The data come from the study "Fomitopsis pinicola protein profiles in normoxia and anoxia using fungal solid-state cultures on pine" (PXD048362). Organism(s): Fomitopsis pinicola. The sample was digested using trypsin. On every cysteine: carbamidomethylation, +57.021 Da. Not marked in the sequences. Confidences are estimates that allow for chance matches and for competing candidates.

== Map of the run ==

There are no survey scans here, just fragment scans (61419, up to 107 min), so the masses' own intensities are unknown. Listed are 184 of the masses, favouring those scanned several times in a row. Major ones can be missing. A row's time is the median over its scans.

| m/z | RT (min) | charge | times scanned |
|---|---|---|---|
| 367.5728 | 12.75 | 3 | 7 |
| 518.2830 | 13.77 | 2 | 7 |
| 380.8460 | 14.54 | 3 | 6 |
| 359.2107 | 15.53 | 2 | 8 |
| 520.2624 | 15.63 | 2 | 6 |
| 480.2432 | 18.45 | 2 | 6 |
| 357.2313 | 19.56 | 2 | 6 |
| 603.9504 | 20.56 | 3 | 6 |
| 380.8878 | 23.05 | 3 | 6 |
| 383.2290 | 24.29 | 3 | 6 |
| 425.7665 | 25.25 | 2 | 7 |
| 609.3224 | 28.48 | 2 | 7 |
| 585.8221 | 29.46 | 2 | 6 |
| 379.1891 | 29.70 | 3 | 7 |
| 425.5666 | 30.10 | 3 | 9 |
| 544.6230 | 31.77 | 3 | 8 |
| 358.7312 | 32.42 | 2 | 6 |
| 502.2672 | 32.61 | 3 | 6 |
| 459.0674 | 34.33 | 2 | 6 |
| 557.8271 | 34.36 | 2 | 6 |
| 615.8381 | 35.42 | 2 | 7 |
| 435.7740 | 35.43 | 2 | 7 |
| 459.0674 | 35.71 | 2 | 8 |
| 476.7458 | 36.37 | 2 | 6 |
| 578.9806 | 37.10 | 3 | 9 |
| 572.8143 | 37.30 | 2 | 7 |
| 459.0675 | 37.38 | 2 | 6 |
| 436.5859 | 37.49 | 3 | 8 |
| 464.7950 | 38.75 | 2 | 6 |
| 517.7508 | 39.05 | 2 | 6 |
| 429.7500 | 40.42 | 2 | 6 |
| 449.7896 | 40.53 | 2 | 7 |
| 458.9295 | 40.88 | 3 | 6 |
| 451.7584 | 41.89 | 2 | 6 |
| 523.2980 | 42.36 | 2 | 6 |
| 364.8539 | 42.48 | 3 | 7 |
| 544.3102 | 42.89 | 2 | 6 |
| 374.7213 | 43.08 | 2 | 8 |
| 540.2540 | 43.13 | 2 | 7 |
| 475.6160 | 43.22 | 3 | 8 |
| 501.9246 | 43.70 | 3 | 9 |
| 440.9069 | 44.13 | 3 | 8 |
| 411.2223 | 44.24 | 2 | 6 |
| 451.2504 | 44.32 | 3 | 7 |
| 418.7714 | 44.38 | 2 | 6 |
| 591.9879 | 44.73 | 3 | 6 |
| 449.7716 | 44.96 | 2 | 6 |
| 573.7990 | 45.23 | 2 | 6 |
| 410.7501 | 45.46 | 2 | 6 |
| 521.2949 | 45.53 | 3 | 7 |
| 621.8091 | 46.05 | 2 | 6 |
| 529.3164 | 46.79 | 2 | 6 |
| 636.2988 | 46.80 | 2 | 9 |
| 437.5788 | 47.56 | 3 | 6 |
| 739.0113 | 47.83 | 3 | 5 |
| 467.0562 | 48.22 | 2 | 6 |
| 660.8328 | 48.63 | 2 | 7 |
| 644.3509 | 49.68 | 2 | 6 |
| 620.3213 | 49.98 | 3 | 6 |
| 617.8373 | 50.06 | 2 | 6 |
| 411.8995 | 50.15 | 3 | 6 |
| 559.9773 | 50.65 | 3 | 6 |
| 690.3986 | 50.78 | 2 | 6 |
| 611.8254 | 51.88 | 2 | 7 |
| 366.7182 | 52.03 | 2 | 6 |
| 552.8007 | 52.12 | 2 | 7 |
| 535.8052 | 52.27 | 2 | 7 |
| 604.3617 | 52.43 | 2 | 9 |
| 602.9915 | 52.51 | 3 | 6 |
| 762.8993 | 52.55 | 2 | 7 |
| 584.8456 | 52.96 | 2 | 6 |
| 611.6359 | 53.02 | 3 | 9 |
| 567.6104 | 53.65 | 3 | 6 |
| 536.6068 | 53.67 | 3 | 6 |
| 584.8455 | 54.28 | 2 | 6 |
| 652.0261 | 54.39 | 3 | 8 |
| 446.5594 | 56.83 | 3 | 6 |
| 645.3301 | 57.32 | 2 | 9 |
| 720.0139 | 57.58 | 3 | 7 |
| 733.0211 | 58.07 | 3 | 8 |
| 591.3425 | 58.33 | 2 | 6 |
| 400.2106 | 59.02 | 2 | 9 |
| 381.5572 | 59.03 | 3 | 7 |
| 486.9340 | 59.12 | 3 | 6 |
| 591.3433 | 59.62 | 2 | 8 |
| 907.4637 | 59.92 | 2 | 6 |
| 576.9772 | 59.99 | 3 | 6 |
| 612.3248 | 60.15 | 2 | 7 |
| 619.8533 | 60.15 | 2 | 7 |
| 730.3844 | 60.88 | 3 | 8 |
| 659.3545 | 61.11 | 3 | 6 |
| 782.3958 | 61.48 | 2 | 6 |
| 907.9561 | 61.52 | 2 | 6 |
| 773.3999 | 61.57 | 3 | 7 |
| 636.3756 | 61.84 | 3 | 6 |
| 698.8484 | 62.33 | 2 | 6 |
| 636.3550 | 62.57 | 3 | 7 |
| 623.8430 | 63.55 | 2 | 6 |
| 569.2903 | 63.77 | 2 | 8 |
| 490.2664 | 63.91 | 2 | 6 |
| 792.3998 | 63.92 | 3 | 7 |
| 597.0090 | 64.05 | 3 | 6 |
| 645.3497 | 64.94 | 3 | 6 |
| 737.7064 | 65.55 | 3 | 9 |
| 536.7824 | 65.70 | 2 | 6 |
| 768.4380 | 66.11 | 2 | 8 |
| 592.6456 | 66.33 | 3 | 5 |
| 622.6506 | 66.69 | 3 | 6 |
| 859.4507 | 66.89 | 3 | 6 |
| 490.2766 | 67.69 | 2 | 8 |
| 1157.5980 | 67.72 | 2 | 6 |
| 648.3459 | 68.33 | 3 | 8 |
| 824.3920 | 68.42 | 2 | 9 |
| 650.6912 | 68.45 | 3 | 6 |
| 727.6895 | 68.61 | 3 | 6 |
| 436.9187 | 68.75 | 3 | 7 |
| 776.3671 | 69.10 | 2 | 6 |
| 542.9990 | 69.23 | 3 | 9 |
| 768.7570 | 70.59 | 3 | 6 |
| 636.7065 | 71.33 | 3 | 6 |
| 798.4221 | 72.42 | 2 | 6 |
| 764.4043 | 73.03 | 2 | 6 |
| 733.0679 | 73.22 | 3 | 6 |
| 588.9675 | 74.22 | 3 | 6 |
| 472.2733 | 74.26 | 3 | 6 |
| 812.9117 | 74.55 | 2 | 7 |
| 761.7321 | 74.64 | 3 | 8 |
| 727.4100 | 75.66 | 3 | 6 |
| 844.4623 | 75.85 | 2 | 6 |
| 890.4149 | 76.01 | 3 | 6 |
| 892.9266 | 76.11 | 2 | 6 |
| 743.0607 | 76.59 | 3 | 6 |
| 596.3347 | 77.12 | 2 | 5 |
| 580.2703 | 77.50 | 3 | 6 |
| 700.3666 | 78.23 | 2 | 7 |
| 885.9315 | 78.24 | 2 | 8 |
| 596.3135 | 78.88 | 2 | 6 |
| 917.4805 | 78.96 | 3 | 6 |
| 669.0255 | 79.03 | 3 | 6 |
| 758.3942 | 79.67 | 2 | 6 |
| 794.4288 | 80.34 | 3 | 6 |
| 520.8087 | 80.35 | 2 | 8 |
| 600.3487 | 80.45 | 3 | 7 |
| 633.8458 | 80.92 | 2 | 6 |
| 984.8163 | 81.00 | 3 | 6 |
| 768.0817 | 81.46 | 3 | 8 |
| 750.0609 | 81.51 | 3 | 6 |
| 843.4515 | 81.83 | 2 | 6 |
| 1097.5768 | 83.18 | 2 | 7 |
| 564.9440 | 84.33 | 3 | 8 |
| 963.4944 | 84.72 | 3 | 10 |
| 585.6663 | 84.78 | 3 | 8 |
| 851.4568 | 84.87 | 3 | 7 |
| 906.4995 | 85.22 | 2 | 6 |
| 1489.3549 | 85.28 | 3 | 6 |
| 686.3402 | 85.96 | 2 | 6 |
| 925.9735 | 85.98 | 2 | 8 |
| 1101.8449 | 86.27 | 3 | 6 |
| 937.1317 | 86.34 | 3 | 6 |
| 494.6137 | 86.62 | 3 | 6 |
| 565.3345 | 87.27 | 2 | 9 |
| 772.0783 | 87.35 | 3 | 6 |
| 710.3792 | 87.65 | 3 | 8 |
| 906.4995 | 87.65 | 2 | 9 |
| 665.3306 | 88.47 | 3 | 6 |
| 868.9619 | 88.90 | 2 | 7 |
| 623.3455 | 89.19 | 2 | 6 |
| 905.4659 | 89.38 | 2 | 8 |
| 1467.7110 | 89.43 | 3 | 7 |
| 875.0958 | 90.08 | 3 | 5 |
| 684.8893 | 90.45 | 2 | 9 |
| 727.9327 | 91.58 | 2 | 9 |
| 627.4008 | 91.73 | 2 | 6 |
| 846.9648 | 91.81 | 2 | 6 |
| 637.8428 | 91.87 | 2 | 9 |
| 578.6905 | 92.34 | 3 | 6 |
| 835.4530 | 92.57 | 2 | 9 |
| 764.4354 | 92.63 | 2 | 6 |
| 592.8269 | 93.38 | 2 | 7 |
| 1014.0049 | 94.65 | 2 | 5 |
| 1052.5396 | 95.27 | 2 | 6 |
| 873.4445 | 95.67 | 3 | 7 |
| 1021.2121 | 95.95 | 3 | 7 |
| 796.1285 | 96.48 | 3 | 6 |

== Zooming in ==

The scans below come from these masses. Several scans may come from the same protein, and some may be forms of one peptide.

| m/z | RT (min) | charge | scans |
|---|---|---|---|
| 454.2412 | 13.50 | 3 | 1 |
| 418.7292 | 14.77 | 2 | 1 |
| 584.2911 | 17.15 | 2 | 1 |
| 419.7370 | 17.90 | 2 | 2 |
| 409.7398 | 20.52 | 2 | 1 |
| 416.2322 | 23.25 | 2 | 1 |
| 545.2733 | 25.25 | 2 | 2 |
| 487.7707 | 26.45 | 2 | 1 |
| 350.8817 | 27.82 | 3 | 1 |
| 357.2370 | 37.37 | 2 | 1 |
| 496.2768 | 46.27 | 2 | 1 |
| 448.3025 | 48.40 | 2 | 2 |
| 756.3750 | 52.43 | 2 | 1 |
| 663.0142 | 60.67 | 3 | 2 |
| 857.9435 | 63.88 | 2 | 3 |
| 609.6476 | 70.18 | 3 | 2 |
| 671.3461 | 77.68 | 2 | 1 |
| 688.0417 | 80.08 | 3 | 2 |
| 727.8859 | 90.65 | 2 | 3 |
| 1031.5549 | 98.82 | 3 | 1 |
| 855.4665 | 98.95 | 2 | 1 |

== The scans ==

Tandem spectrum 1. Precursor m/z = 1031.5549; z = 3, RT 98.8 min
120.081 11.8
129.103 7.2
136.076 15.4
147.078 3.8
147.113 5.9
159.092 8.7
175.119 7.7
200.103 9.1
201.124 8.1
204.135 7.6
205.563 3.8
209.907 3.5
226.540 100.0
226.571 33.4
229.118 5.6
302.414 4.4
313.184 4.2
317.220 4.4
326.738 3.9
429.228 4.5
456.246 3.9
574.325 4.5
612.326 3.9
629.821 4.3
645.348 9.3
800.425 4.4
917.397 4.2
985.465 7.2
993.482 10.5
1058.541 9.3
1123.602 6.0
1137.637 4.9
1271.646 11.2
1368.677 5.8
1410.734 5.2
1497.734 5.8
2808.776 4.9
Annotated peaks:
  147.11 y1
  204.14 y2
  317.22 y3
  574.33 y6
  645.35 y7
  1058.54 y11
  1271.65 y13
  200.10 b3
  313.18 b4
  1137.64 b12
  1410.73 b15
  129.10 y1-H2O
  429.23 y4-NH3
Assignment: AGALPILTSLAESDAGQILNVNADIAAGELGK 90%
Protein: acetylglutamate kinase (FOMPIDRAFT_1025150, S8DVF7, Fomitopsis schrenkii)

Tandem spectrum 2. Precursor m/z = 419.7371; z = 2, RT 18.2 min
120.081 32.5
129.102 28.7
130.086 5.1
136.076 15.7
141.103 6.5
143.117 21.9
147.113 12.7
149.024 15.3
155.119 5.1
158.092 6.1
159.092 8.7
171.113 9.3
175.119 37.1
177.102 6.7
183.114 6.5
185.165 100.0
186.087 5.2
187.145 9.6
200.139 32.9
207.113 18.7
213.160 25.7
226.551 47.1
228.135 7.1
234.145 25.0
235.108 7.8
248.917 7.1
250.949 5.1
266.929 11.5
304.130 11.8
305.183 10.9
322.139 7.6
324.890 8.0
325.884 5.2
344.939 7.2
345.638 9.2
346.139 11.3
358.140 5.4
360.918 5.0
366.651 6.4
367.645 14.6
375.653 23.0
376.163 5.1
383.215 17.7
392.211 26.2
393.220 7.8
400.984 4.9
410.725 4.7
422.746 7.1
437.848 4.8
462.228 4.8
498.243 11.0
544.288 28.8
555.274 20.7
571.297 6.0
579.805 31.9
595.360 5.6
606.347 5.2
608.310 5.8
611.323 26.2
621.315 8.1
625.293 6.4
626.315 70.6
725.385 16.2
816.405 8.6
Annotated peaks:
  147.11 y1
  234.15 y2
  305.18 y3
  392.21 y4
  555.27 y5
  626.32 y6
  725.39 y7
  213.16 b2
  129.10 y1-H2O
  130.09 y1-NH3
  608.31 y6-H2O
  185.17 a2
  304.13 internal AYS-H2O
  322.14 internal AYS
  136.08 immonium Y
Assignment: LVAYSASK 99%
Protein: NAD-binding protein (FOMPIDRAFT_137299, S8DXV9, Fomitopsis schrenkii)

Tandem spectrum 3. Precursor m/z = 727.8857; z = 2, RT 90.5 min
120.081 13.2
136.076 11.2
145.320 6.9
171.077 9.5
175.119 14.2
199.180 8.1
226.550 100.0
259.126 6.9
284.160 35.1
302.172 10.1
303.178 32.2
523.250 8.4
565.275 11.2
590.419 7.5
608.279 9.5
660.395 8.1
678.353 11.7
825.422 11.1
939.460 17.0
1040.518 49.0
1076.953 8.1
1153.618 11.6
Annotated peaks:
  175.12 y1
  303.18 y3
  565.28 y5
  678.35 y6
  825.42 y7
  939.46 y8
  1040.52 y9
  302.17 b3
  171.08 b2-H2O
  284.16 b3-H2O
  120.08 immonium F
Assignment: STLLTNFIFDGAR 99%
Protein: Translocase of outer membrane 40 kDa subunit (FOMPIDRAFT_1021156, S8G7D9, Fomitopsis schrenkii)

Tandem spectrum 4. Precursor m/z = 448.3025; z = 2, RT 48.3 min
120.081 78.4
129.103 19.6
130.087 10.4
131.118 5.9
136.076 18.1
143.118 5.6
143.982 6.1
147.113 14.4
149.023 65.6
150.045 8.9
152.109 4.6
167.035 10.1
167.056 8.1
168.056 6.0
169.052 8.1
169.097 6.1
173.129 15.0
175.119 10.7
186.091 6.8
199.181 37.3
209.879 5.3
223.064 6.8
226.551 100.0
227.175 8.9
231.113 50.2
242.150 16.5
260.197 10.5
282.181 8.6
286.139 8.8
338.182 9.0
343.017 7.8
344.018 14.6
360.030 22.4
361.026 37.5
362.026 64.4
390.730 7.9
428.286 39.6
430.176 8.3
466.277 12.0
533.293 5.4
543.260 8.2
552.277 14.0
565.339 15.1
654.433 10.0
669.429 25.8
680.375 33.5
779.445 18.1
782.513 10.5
Annotated peaks:
  147.11 y1
  260.20 y2
  428.29 y4
  669.43 y6
  782.51 y7
  227.18 b2
  129.10 y1-H2O
  130.09 y1-NH3
  199.18 a2
Assignment: ILLQPALK 80%
Protein: Superoxide dismutase (FOMPIDRAFT_1024765, S8E4G4, Fomitopsis schrenkii), if the peptide is right

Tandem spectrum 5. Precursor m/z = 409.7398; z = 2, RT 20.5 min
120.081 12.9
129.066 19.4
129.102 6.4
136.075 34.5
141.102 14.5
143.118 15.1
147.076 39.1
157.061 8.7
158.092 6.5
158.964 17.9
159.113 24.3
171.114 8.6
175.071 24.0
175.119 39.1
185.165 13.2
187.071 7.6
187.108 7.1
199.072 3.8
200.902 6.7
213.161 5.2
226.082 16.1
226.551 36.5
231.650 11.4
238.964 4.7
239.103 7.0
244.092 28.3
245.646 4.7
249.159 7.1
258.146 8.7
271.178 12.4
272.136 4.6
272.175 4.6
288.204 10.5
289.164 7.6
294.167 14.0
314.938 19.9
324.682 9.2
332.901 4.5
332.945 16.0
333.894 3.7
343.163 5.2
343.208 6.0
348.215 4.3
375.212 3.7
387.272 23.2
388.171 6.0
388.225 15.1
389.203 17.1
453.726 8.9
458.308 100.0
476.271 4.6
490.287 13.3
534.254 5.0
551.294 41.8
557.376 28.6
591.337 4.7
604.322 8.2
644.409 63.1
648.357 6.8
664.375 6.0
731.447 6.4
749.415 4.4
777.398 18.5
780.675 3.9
Annotated peaks:
  175.12 y1
  288.20 y2
  387.27 y3
  458.31 y4
  557.38 y5
  644.41 y6
  731.45 y7
  175.07 b2
  158.09 y1-NH3
  271.18 y2-NH3
  157.06 b2-H2O
  244.09 b3-H2O
  343.16 b4-H2O
  147.08 a2
  143.12 internal VA-CO
  159.11 internal SV-CO
  171.11 internal VA
  185.17 internal VI-CO
  187.11 internal SV
  213.16 internal VI
  258.15 internal SVA
Assignment: SSSVAVIR 99%
Protein: acetylglutamate kinase (FOMPIDRAFT_1025150, S8DVF7, Fomitopsis schrenkii)

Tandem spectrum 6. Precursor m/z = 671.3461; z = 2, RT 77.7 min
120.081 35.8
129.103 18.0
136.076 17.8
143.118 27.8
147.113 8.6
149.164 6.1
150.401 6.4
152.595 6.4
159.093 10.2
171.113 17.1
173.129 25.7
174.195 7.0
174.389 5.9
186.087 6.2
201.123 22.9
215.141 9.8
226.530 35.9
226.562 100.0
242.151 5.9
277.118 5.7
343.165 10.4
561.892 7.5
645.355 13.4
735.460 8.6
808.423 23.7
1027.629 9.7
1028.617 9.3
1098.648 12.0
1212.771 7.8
Annotated peaks:
  147.11 y1
  645.36 y6
  808.42 y7
  201.12 b2
  129.10 y1-H2O
  173.13 a2
  120.08 immonium F
  136.08 immonium Y
  159.09 immonium W
Assignment: SLFWYGVQDVK 90%
Protein: acetylglutamate kinase (FOMPIDRAFT_1025150, S8DVF7, Fomitopsis schrenkii)

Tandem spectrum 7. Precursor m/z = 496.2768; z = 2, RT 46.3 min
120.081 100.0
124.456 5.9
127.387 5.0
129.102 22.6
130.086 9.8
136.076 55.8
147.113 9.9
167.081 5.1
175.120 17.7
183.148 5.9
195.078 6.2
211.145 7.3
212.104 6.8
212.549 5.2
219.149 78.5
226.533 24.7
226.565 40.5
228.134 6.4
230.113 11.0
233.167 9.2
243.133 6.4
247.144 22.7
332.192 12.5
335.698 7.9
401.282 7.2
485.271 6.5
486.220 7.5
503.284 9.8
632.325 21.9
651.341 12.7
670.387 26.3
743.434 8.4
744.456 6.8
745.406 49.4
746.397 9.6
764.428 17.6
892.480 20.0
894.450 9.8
Annotated peaks:
  147.11 y1
  503.28 y4
  632.33 y5
  745.41 y6
  892.48 y7
  247.14 b2
  129.10 y1-H2O
  130.09 y1-NH3
  485.27 y4-H2O
  219.15 a2
  228.13 internal NL
  243.13 internal LE
  486.22 internal LEEN
  120.08 immonium F
Assignment: VFLEENLK 99%
Protein: acetylglutamate kinase (FOMPIDRAFT_1025150, S8DVF7, Fomitopsis schrenkii)

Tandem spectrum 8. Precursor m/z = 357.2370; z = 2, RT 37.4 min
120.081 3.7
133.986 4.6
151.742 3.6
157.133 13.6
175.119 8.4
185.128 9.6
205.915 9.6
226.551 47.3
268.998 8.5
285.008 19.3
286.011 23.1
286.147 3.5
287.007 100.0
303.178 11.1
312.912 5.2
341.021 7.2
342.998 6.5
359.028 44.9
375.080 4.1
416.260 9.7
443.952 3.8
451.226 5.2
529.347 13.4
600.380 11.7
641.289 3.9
Annotated peaks:
  175.12 y1
  303.18 y3
  416.26 y4
  529.35 y5
  600.38 y6
  185.13 b2
  286.15 y3-NH3
  157.13 a2
Assignment: LALIGAR 98%
Protein: acetylglutamate kinase (FOMPIDRAFT_1025150, S8DVF7, Fomitopsis schrenkii)

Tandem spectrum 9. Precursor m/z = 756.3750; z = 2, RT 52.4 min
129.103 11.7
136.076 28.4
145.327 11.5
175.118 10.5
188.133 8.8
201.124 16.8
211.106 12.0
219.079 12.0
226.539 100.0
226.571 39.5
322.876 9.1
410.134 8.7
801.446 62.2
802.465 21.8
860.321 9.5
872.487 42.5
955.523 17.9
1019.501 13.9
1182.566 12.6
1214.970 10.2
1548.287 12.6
Annotated peaks: no assignments
Assignment: unassigned

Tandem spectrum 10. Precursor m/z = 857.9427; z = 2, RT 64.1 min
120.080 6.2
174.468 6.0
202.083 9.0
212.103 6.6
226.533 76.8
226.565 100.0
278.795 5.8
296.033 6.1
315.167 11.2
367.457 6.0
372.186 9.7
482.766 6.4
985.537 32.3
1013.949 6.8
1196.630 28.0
Annotated peaks:
  985.54 y9
  1196.63 y11
  202.08 b2
  315.17 b3
  372.19 b4
  120.08 immonium F
Assignment: NSLGFPNPGTVENLQK 90%
Protein: Translocase of outer membrane 40 kDa subunit (FOMPIDRAFT_1021156, S8G7D9, Fomitopsis schrenkii)

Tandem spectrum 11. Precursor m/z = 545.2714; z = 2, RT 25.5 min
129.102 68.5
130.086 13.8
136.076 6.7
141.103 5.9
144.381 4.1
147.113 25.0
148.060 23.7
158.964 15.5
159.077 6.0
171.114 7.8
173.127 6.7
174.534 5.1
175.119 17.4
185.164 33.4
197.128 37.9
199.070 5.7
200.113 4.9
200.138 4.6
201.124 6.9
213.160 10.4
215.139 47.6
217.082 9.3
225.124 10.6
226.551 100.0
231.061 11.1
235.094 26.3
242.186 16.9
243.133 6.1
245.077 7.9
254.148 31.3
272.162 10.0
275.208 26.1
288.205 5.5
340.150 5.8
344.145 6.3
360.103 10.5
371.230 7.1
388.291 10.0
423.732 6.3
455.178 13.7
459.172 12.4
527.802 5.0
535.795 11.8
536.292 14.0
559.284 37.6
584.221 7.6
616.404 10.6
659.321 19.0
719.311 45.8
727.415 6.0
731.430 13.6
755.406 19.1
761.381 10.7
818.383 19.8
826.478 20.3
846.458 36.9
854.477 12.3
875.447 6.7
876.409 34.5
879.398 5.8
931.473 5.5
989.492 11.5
Annotated peaks:
  175.12 y1
  559.28 y5
  719.31 y6
  818.38 y7
  931.47 y8
  159.08 b2
  272.16 b3
  371.23 b4
  254.15 b3-H2O
Assignment: ASLVCPTADR 99%
Protein: NAD-binding protein (FOMPIDRAFT_137299, S8DXV9, Fomitopsis schrenkii)
Likely interfering peptide: VLDERAAVSE (2+, m/z 544.78): y1 148.06, b2 213.16, y2 235.09, b7 755.41, y7 761.38, b8 854.48, y8 876.41, y9 989.49

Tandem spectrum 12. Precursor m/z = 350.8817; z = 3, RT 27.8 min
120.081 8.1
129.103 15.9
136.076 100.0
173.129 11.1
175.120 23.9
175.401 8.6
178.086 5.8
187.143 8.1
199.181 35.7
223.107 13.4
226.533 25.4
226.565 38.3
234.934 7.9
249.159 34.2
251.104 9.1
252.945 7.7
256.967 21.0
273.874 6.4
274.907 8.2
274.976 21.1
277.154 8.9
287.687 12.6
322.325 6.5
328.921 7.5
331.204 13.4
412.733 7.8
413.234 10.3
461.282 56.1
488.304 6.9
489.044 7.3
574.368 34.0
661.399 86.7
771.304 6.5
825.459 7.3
Annotated peaks:
  175.12 y1
  461.28 y4
  574.37 y5
  287.69 y5++
  661.40 y6
  331.20 y6++
  412.73 y7++
  199.18 a2
  223.11 internal YS-CO
  249.16 internal LY-CO
  251.10 internal YS
  277.15 internal LY
  136.08 immonium Y
Assignment: LLYSIGTKR 99%
Protein: acetylglutamate kinase (FOMPIDRAFT_1025150, S8DVF7, Fomitopsis schrenkii)

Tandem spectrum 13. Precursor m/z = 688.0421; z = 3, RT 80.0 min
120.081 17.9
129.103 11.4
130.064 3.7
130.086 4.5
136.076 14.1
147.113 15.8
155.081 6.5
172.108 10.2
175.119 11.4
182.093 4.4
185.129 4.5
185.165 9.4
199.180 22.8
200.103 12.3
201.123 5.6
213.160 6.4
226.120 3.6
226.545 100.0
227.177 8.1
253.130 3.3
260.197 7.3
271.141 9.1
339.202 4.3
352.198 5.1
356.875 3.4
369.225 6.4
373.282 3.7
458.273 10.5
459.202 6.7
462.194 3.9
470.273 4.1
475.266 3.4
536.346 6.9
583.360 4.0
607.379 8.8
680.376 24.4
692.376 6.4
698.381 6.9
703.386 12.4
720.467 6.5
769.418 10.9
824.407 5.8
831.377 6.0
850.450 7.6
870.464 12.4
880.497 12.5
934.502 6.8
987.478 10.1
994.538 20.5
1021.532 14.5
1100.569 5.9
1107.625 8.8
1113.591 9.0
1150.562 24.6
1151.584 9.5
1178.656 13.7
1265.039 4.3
Annotated peaks:
  175.12 y1
  369.23 y3
  470.27 y4
  583.36 y5
  698.38 y6
  769.42 y7
  870.46 y8
  1113.59 y11
  680.38 y13++
  934.50 y18++
  703.39 b7
  352.20 b7++
  850.45 b8
  475.27 b9++
  120.08 immonium F
Assignment: HGPVIAQFVGSVTADITPPR 99%
Protein: NAD-binding protein (FOMPIDRAFT_137299, S8DXV9, Fomitopsis schrenkii)

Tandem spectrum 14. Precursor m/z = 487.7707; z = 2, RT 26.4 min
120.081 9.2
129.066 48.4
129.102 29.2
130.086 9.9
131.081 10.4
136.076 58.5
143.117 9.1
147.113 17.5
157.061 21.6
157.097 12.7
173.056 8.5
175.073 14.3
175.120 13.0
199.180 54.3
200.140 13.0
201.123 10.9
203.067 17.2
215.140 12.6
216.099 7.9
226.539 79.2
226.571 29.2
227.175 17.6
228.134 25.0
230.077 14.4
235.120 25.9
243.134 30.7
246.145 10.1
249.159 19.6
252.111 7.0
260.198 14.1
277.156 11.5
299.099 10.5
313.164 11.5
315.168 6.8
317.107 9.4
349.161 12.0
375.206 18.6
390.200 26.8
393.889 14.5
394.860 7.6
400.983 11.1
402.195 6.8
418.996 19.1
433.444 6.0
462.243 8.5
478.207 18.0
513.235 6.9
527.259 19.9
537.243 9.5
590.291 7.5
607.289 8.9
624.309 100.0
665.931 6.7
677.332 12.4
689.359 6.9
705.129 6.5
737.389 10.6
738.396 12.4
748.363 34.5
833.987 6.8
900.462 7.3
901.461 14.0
Annotated peaks:
  147.11 y1
  375.21 y3
  462.24 y4
  590.29 y6
  677.33 y7
  748.36 y8
  227.18 b2
  129.10 y1-H2O
  130.09 y1-NH3
  199.18 a2
Assignment: LLASGASPMK 99%
Protein: acetylglutamate kinase (FOMPIDRAFT_1025150, S8DVF7, Fomitopsis schrenkii)
Likely interfering peptide: GASDGGIYIPHNEK (3+, m/z 486.57): b2 129.07, b3 216.10, y3 390.20, y4 527.26, y5 624.31, y6 737.39, y7 900.46

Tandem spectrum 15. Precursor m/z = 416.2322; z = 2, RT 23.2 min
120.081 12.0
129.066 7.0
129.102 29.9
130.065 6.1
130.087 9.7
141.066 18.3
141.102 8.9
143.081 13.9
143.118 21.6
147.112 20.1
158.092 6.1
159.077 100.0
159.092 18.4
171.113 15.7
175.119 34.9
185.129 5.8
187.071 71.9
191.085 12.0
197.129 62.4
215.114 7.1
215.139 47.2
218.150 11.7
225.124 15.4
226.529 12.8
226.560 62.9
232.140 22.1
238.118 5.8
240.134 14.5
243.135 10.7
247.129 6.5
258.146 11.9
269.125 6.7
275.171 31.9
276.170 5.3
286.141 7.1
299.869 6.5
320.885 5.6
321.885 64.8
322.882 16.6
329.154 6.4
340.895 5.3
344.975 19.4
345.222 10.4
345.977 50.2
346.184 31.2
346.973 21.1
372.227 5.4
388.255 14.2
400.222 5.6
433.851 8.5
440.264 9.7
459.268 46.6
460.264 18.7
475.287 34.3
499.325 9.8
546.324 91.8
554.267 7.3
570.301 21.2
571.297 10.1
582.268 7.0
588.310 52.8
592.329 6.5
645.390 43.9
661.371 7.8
Annotated peaks:
  147.11 y1
  218.15 y2
  275.17 y3
  388.26 y4
  475.29 y5
  546.32 y6
  645.39 y7
  187.07 b2
  286.14 b3
  129.10 y1-H2O
  130.09 y1-NH3
  159.08 a2
  258.15 a3
Assignment: DAVASLGAK 99%
Protein: Translocase of outer membrane 40 kDa subunit (FOMPIDRAFT_1021156, S8G7D9, Fomitopsis schrenkii)

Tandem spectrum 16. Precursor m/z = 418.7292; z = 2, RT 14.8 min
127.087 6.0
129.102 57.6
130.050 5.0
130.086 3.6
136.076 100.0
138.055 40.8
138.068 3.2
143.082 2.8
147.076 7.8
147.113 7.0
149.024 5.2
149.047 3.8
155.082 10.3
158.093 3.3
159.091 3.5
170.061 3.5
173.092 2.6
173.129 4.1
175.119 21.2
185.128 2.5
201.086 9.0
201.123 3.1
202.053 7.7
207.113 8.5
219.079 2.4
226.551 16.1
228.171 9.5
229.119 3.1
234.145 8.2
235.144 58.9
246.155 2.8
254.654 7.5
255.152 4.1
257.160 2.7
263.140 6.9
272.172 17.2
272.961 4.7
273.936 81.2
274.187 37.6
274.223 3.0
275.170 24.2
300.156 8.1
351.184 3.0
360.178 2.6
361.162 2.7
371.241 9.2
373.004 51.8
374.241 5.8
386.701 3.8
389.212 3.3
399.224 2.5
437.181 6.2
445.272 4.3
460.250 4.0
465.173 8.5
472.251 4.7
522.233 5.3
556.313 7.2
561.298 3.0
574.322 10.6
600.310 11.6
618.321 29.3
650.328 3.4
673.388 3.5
Annotated peaks:
  147.08 y1
  275.17 y2
  374.24 y3
  445.27 y4
  574.32 y5
  673.39 y6
  263.14 b2
  130.05 y1-NH3
  257.16 y2-H2O
  556.31 y5-H2O
  235.14 a2
  300.16 internal VEA
  399.22 internal VEAV
  136.08 immonium Y
Assignment: YVEAVKQ 99%
Protein: Superoxide dismutase (FOMPIDRAFT_1024765, S8E4G4, Fomitopsis schrenkii)

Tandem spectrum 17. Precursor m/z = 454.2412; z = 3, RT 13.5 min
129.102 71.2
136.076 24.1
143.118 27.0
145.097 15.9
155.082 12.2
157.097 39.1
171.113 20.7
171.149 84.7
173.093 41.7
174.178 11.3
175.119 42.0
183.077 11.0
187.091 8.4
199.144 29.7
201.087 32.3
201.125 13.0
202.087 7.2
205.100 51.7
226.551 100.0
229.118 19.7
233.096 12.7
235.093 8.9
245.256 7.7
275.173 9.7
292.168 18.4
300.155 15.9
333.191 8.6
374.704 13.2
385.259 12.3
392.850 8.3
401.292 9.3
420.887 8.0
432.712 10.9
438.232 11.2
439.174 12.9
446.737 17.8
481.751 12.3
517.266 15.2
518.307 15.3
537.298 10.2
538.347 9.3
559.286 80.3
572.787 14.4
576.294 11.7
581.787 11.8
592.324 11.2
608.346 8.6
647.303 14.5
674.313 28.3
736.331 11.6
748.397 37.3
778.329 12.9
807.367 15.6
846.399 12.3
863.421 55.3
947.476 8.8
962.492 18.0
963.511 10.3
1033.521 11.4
Annotated peaks:
  175.12 y1
  518.31 y4
  748.40 y6
  374.70 y6++
  863.42 y7
  962.49 y8
  481.75 y8++
  1033.52 y9
  517.27 y9++
  581.79 y10++
  199.14 b2
  846.40 y7-NH3
  572.79 y10-H2O++
  171.15 a2
  300.16 internal VEA
Assignment: VVEAVDTETNKR 99%
Protein: Protein kinase domain-containing protein (FOMPIDRAFT_1029845, S8E8M3, Fomitopsis schrenkii)

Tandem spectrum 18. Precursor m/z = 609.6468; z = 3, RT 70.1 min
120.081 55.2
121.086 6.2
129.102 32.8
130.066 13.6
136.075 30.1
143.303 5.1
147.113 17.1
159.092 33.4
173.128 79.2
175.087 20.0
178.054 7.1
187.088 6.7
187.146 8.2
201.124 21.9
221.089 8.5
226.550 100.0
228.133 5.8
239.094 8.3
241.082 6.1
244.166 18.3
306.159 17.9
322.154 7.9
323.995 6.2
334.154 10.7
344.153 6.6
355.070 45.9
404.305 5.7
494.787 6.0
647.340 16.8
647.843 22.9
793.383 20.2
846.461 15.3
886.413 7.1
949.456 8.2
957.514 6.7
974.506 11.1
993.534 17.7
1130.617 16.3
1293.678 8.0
Relative to scan 6, the neutral mass is about 485.24 Da heavier. The peaks in common include that scan's b2 and y1. Shifted by that mass: that scan's y6 to 1130.62 (y10 here), y7 to 1293.68 (y11 here).
Annotated peaks:
  147.11 y1
  846.46 y7
  974.51 y8
  1130.62 y10
  1293.68 y11
  647.34 y11++
  201.12 b2
  129.10 y1-H2O
  130.07 y2-NH3++
  173.13 a2
  228.13 internal VQ
  306.16 internal FW-CO
  334.15 internal FW
  120.08 immonium F
  136.08 immonium Y
  159.09 immonium W
  121.09 immonium F iso1
  647.84 y11++ iso1
Assignment: SLFWYGVQDVKEVEK 90%
Protein: acetylglutamate kinase (FOMPIDRAFT_1025150, S8DVF7, Fomitopsis schrenkii)

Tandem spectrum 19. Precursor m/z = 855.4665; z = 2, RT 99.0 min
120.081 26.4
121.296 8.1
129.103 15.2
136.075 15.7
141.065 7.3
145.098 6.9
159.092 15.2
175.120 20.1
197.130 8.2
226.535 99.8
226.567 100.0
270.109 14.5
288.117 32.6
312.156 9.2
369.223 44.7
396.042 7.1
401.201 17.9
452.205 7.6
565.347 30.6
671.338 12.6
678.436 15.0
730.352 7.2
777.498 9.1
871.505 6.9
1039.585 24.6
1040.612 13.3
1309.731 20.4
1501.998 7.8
Annotated peaks:
  175.12 y1
  369.22 y3
  565.35 y5
  678.44 y6
  777.50 y7
  1039.59 y9
  1309.73 y12
  288.12 b3
  401.20 b4
  671.34 b7
  270.11 b3-H2O
  197.13 internal PV
  120.08 immonium F
Assignment: (ac)-SSALGNVFDVIPVPPR 99%
Protein: NAD-binding protein (FOMPIDRAFT_137299, S8DXV9, Fomitopsis schrenkii)

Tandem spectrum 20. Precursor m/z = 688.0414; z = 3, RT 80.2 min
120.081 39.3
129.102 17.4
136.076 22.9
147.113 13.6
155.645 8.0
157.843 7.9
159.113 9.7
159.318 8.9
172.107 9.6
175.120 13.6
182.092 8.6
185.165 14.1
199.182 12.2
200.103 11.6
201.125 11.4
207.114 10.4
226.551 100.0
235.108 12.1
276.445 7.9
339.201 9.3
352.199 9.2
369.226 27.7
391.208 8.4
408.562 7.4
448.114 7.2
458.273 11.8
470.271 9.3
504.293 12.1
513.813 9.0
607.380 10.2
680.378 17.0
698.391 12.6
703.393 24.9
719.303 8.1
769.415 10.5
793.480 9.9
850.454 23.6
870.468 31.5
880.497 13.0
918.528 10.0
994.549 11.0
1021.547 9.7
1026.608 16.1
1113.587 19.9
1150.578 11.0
The same precursor as scan 13 and at about the same time. Recurring here: that scan's y1, y3, y4, y6, y7, y8, y11 and y13++.
Annotated peaks:
  175.12 y1
  369.23 y3
  470.27 y4
  698.39 y6
  769.42 y7
  870.47 y8
  1113.59 y11
  680.38 y13++
  391.21 b4
  504.29 b5
  703.39 b7
  352.20 b7++
  850.45 b8
  120.08 immonium F
Assignment: HGPVIAQFVGSVTADITPPR 99%
Protein: NAD-binding protein (FOMPIDRAFT_137299, S8DXV9, Fomitopsis schrenkii)

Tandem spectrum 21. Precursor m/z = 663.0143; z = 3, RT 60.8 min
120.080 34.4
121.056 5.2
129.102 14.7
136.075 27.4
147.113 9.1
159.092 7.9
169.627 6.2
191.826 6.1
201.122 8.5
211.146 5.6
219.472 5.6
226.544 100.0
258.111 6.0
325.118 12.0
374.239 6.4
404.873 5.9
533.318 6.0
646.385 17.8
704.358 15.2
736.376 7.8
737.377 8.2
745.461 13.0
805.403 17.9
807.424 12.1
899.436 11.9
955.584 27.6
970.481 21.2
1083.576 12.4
Annotated peaks:
  147.11 y1
  374.24 y4
  704.36 y8
  805.40 y9
  736.38 b7
  899.44 b8
  970.48 b9
  1083.58 b10
  129.10 y1-H2O
  136.08 immonium Y
Assignment: YIHGPPAYALVTGASDGIGK 90%
Protein: NAD-binding protein (FOMPIDRAFT_137299, S8DXV9, Fomitopsis schrenkii)

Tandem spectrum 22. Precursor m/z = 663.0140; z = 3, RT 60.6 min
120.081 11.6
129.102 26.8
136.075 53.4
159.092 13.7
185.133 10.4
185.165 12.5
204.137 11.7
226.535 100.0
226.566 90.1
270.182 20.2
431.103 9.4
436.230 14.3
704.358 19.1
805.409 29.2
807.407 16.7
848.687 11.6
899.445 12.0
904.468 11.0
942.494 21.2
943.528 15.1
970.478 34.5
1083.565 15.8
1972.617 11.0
The same precursor as scan 21 and at about the same time. Shared peaks include scan 21's b8, b9, b10, y8 and y9.
Annotated peaks:
  204.14 y2
  704.36 y8
  805.41 y9
  904.47 y10
  899.45 b8
  970.48 b9
  1083.57 b10
  807.41 b16++
  129.10 y1-H2O
  136.08 immonium Y
Assignment: YIHGPPAYALVTGASDGIGK 90%
Protein: NAD-binding protein (FOMPIDRAFT_137299, S8DXV9, Fomitopsis schrenkii)

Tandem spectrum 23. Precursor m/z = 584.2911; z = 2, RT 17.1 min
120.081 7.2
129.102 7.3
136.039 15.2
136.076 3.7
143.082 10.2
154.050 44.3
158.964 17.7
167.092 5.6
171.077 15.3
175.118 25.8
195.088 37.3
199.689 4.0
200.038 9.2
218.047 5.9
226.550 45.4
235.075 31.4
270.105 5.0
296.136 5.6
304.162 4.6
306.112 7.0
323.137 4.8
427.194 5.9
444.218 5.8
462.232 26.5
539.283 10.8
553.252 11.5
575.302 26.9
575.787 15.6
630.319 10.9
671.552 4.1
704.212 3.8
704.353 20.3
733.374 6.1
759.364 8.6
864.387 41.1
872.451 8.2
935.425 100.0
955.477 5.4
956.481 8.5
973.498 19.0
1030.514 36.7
Annotated peaks:
  175.12 y1
  444.22 y4
  630.32 y6
  759.36 y7
  872.45 y8
  973.50 y9
  1030.51 y10
  195.09 b2
  296.14 b3
  427.19 y4-NH3
  955.48 y9-H2O
  956.48 y9-NH3
  167.09 a2
  575.79 precursor-NH3++
Assignment: HGTLESVGPDR 99%
Protein: acetylglutamate kinase (FOMPIDRAFT_1025150, S8DVF7, Fomitopsis schrenkii)
Likely interfering peptide: SM(ox)ACELGTER (2+, m/z 585.25): b2 235.08, y2 304.16, b3 306.11, y4 462.23, y6 704.35, y7 864.39, y8 935.43

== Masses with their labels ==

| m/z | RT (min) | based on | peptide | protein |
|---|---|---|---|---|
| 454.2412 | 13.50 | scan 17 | VVEAVDTETNKR | Protein kinase domain-containing protein (S8E8M3) |
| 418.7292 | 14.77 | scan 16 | YVEAVKQ | Superoxide dismutase (S8E4G4) |
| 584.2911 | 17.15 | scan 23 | HGTLESVGPDR | acetylglutamate kinase (S8DVF7) |
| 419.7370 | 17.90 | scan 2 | LVAYSASK | NAD-binding protein (S8DXV9) |
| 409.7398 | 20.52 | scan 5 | SSSVAVIR | acetylglutamate kinase (S8DVF7) |
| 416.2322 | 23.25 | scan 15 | DAVASLGAK | Translocase of outer membrane 40 kDa subunit (S8G7D9) |
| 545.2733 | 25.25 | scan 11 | ASLVCPTADR | NAD-binding protein (S8DXV9) |
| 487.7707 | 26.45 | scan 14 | LLASGASPMK | acetylglutamate kinase (S8DVF7) |
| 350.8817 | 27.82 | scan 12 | LLYSIGTKR | acetylglutamate kinase (S8DVF7) |
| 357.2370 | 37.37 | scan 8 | LALIGAR | acetylglutamate kinase (S8DVF7) |
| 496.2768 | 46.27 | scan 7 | VFLEENLK | acetylglutamate kinase (S8DVF7) |
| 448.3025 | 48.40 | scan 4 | ILLQPALK (uncertain) | Superoxide dismutase (S8E4G4), if the peptide is right |
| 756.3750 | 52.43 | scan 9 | unlabelled | - |
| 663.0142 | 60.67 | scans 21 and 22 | YIHGPPAYALVTGASDGIGK | NAD-binding protein (S8DXV9) |
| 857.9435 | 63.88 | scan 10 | NSLGFPNPGTVENLQK | Translocase of outer membrane 40 kDa subunit (S8G7D9) |
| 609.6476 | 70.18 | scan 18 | SLFWYGVQDVKEVEK | acetylglutamate kinase (S8DVF7) |
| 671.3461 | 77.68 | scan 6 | SLFWYGVQDVK | acetylglutamate kinase (S8DVF7) |
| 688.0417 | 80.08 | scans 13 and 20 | HGPVIAQFVGSVTADITPPR | NAD-binding protein (S8DXV9) |
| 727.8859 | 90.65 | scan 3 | STLLTNFIFDGAR | Translocase of outer membrane 40 kDa subunit (S8G7D9) |
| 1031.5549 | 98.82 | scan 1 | AGALPILTSLAESDAGQILNVNADIAAGELGK | acetylglutamate kinase (S8DVF7) |
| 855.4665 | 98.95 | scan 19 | (ac)-SSALGNVFDVIPVPPR | NAD-binding protein (S8DXV9) |

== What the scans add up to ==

- Scans 1, 5, 6, 7, 8, 12, 14, 18 and 23: 9 peptides of acetylglutamate kinase (FOMPIDRAFT_1025150, S8DVF7, Fomitopsis schrenkii). These scans cover residues 59-67, 159-166, 216-247, 311-318, 345-355, 467-481, 545-551 and 762-771 of its 884 residues.
- Scans 2, 11, 13, 19, 20, 21 and 22: 5 peptides of NAD-binding protein (FOMPIDRAFT_137299, S8DXV9, Fomitopsis schrenkii). These scans cover residues 2-17, 51-70, 187-214 and 256-265 of its 320 residues.
- Scans 3, 10 and 15: 3 peptides of Translocase of outer membrane 40 kDa subunit (FOMPIDRAFT_1021156, S8G7D9, Fomitopsis schrenkii). These scans cover residues 41-56, 60-72 and 268-276 of its 354 residues.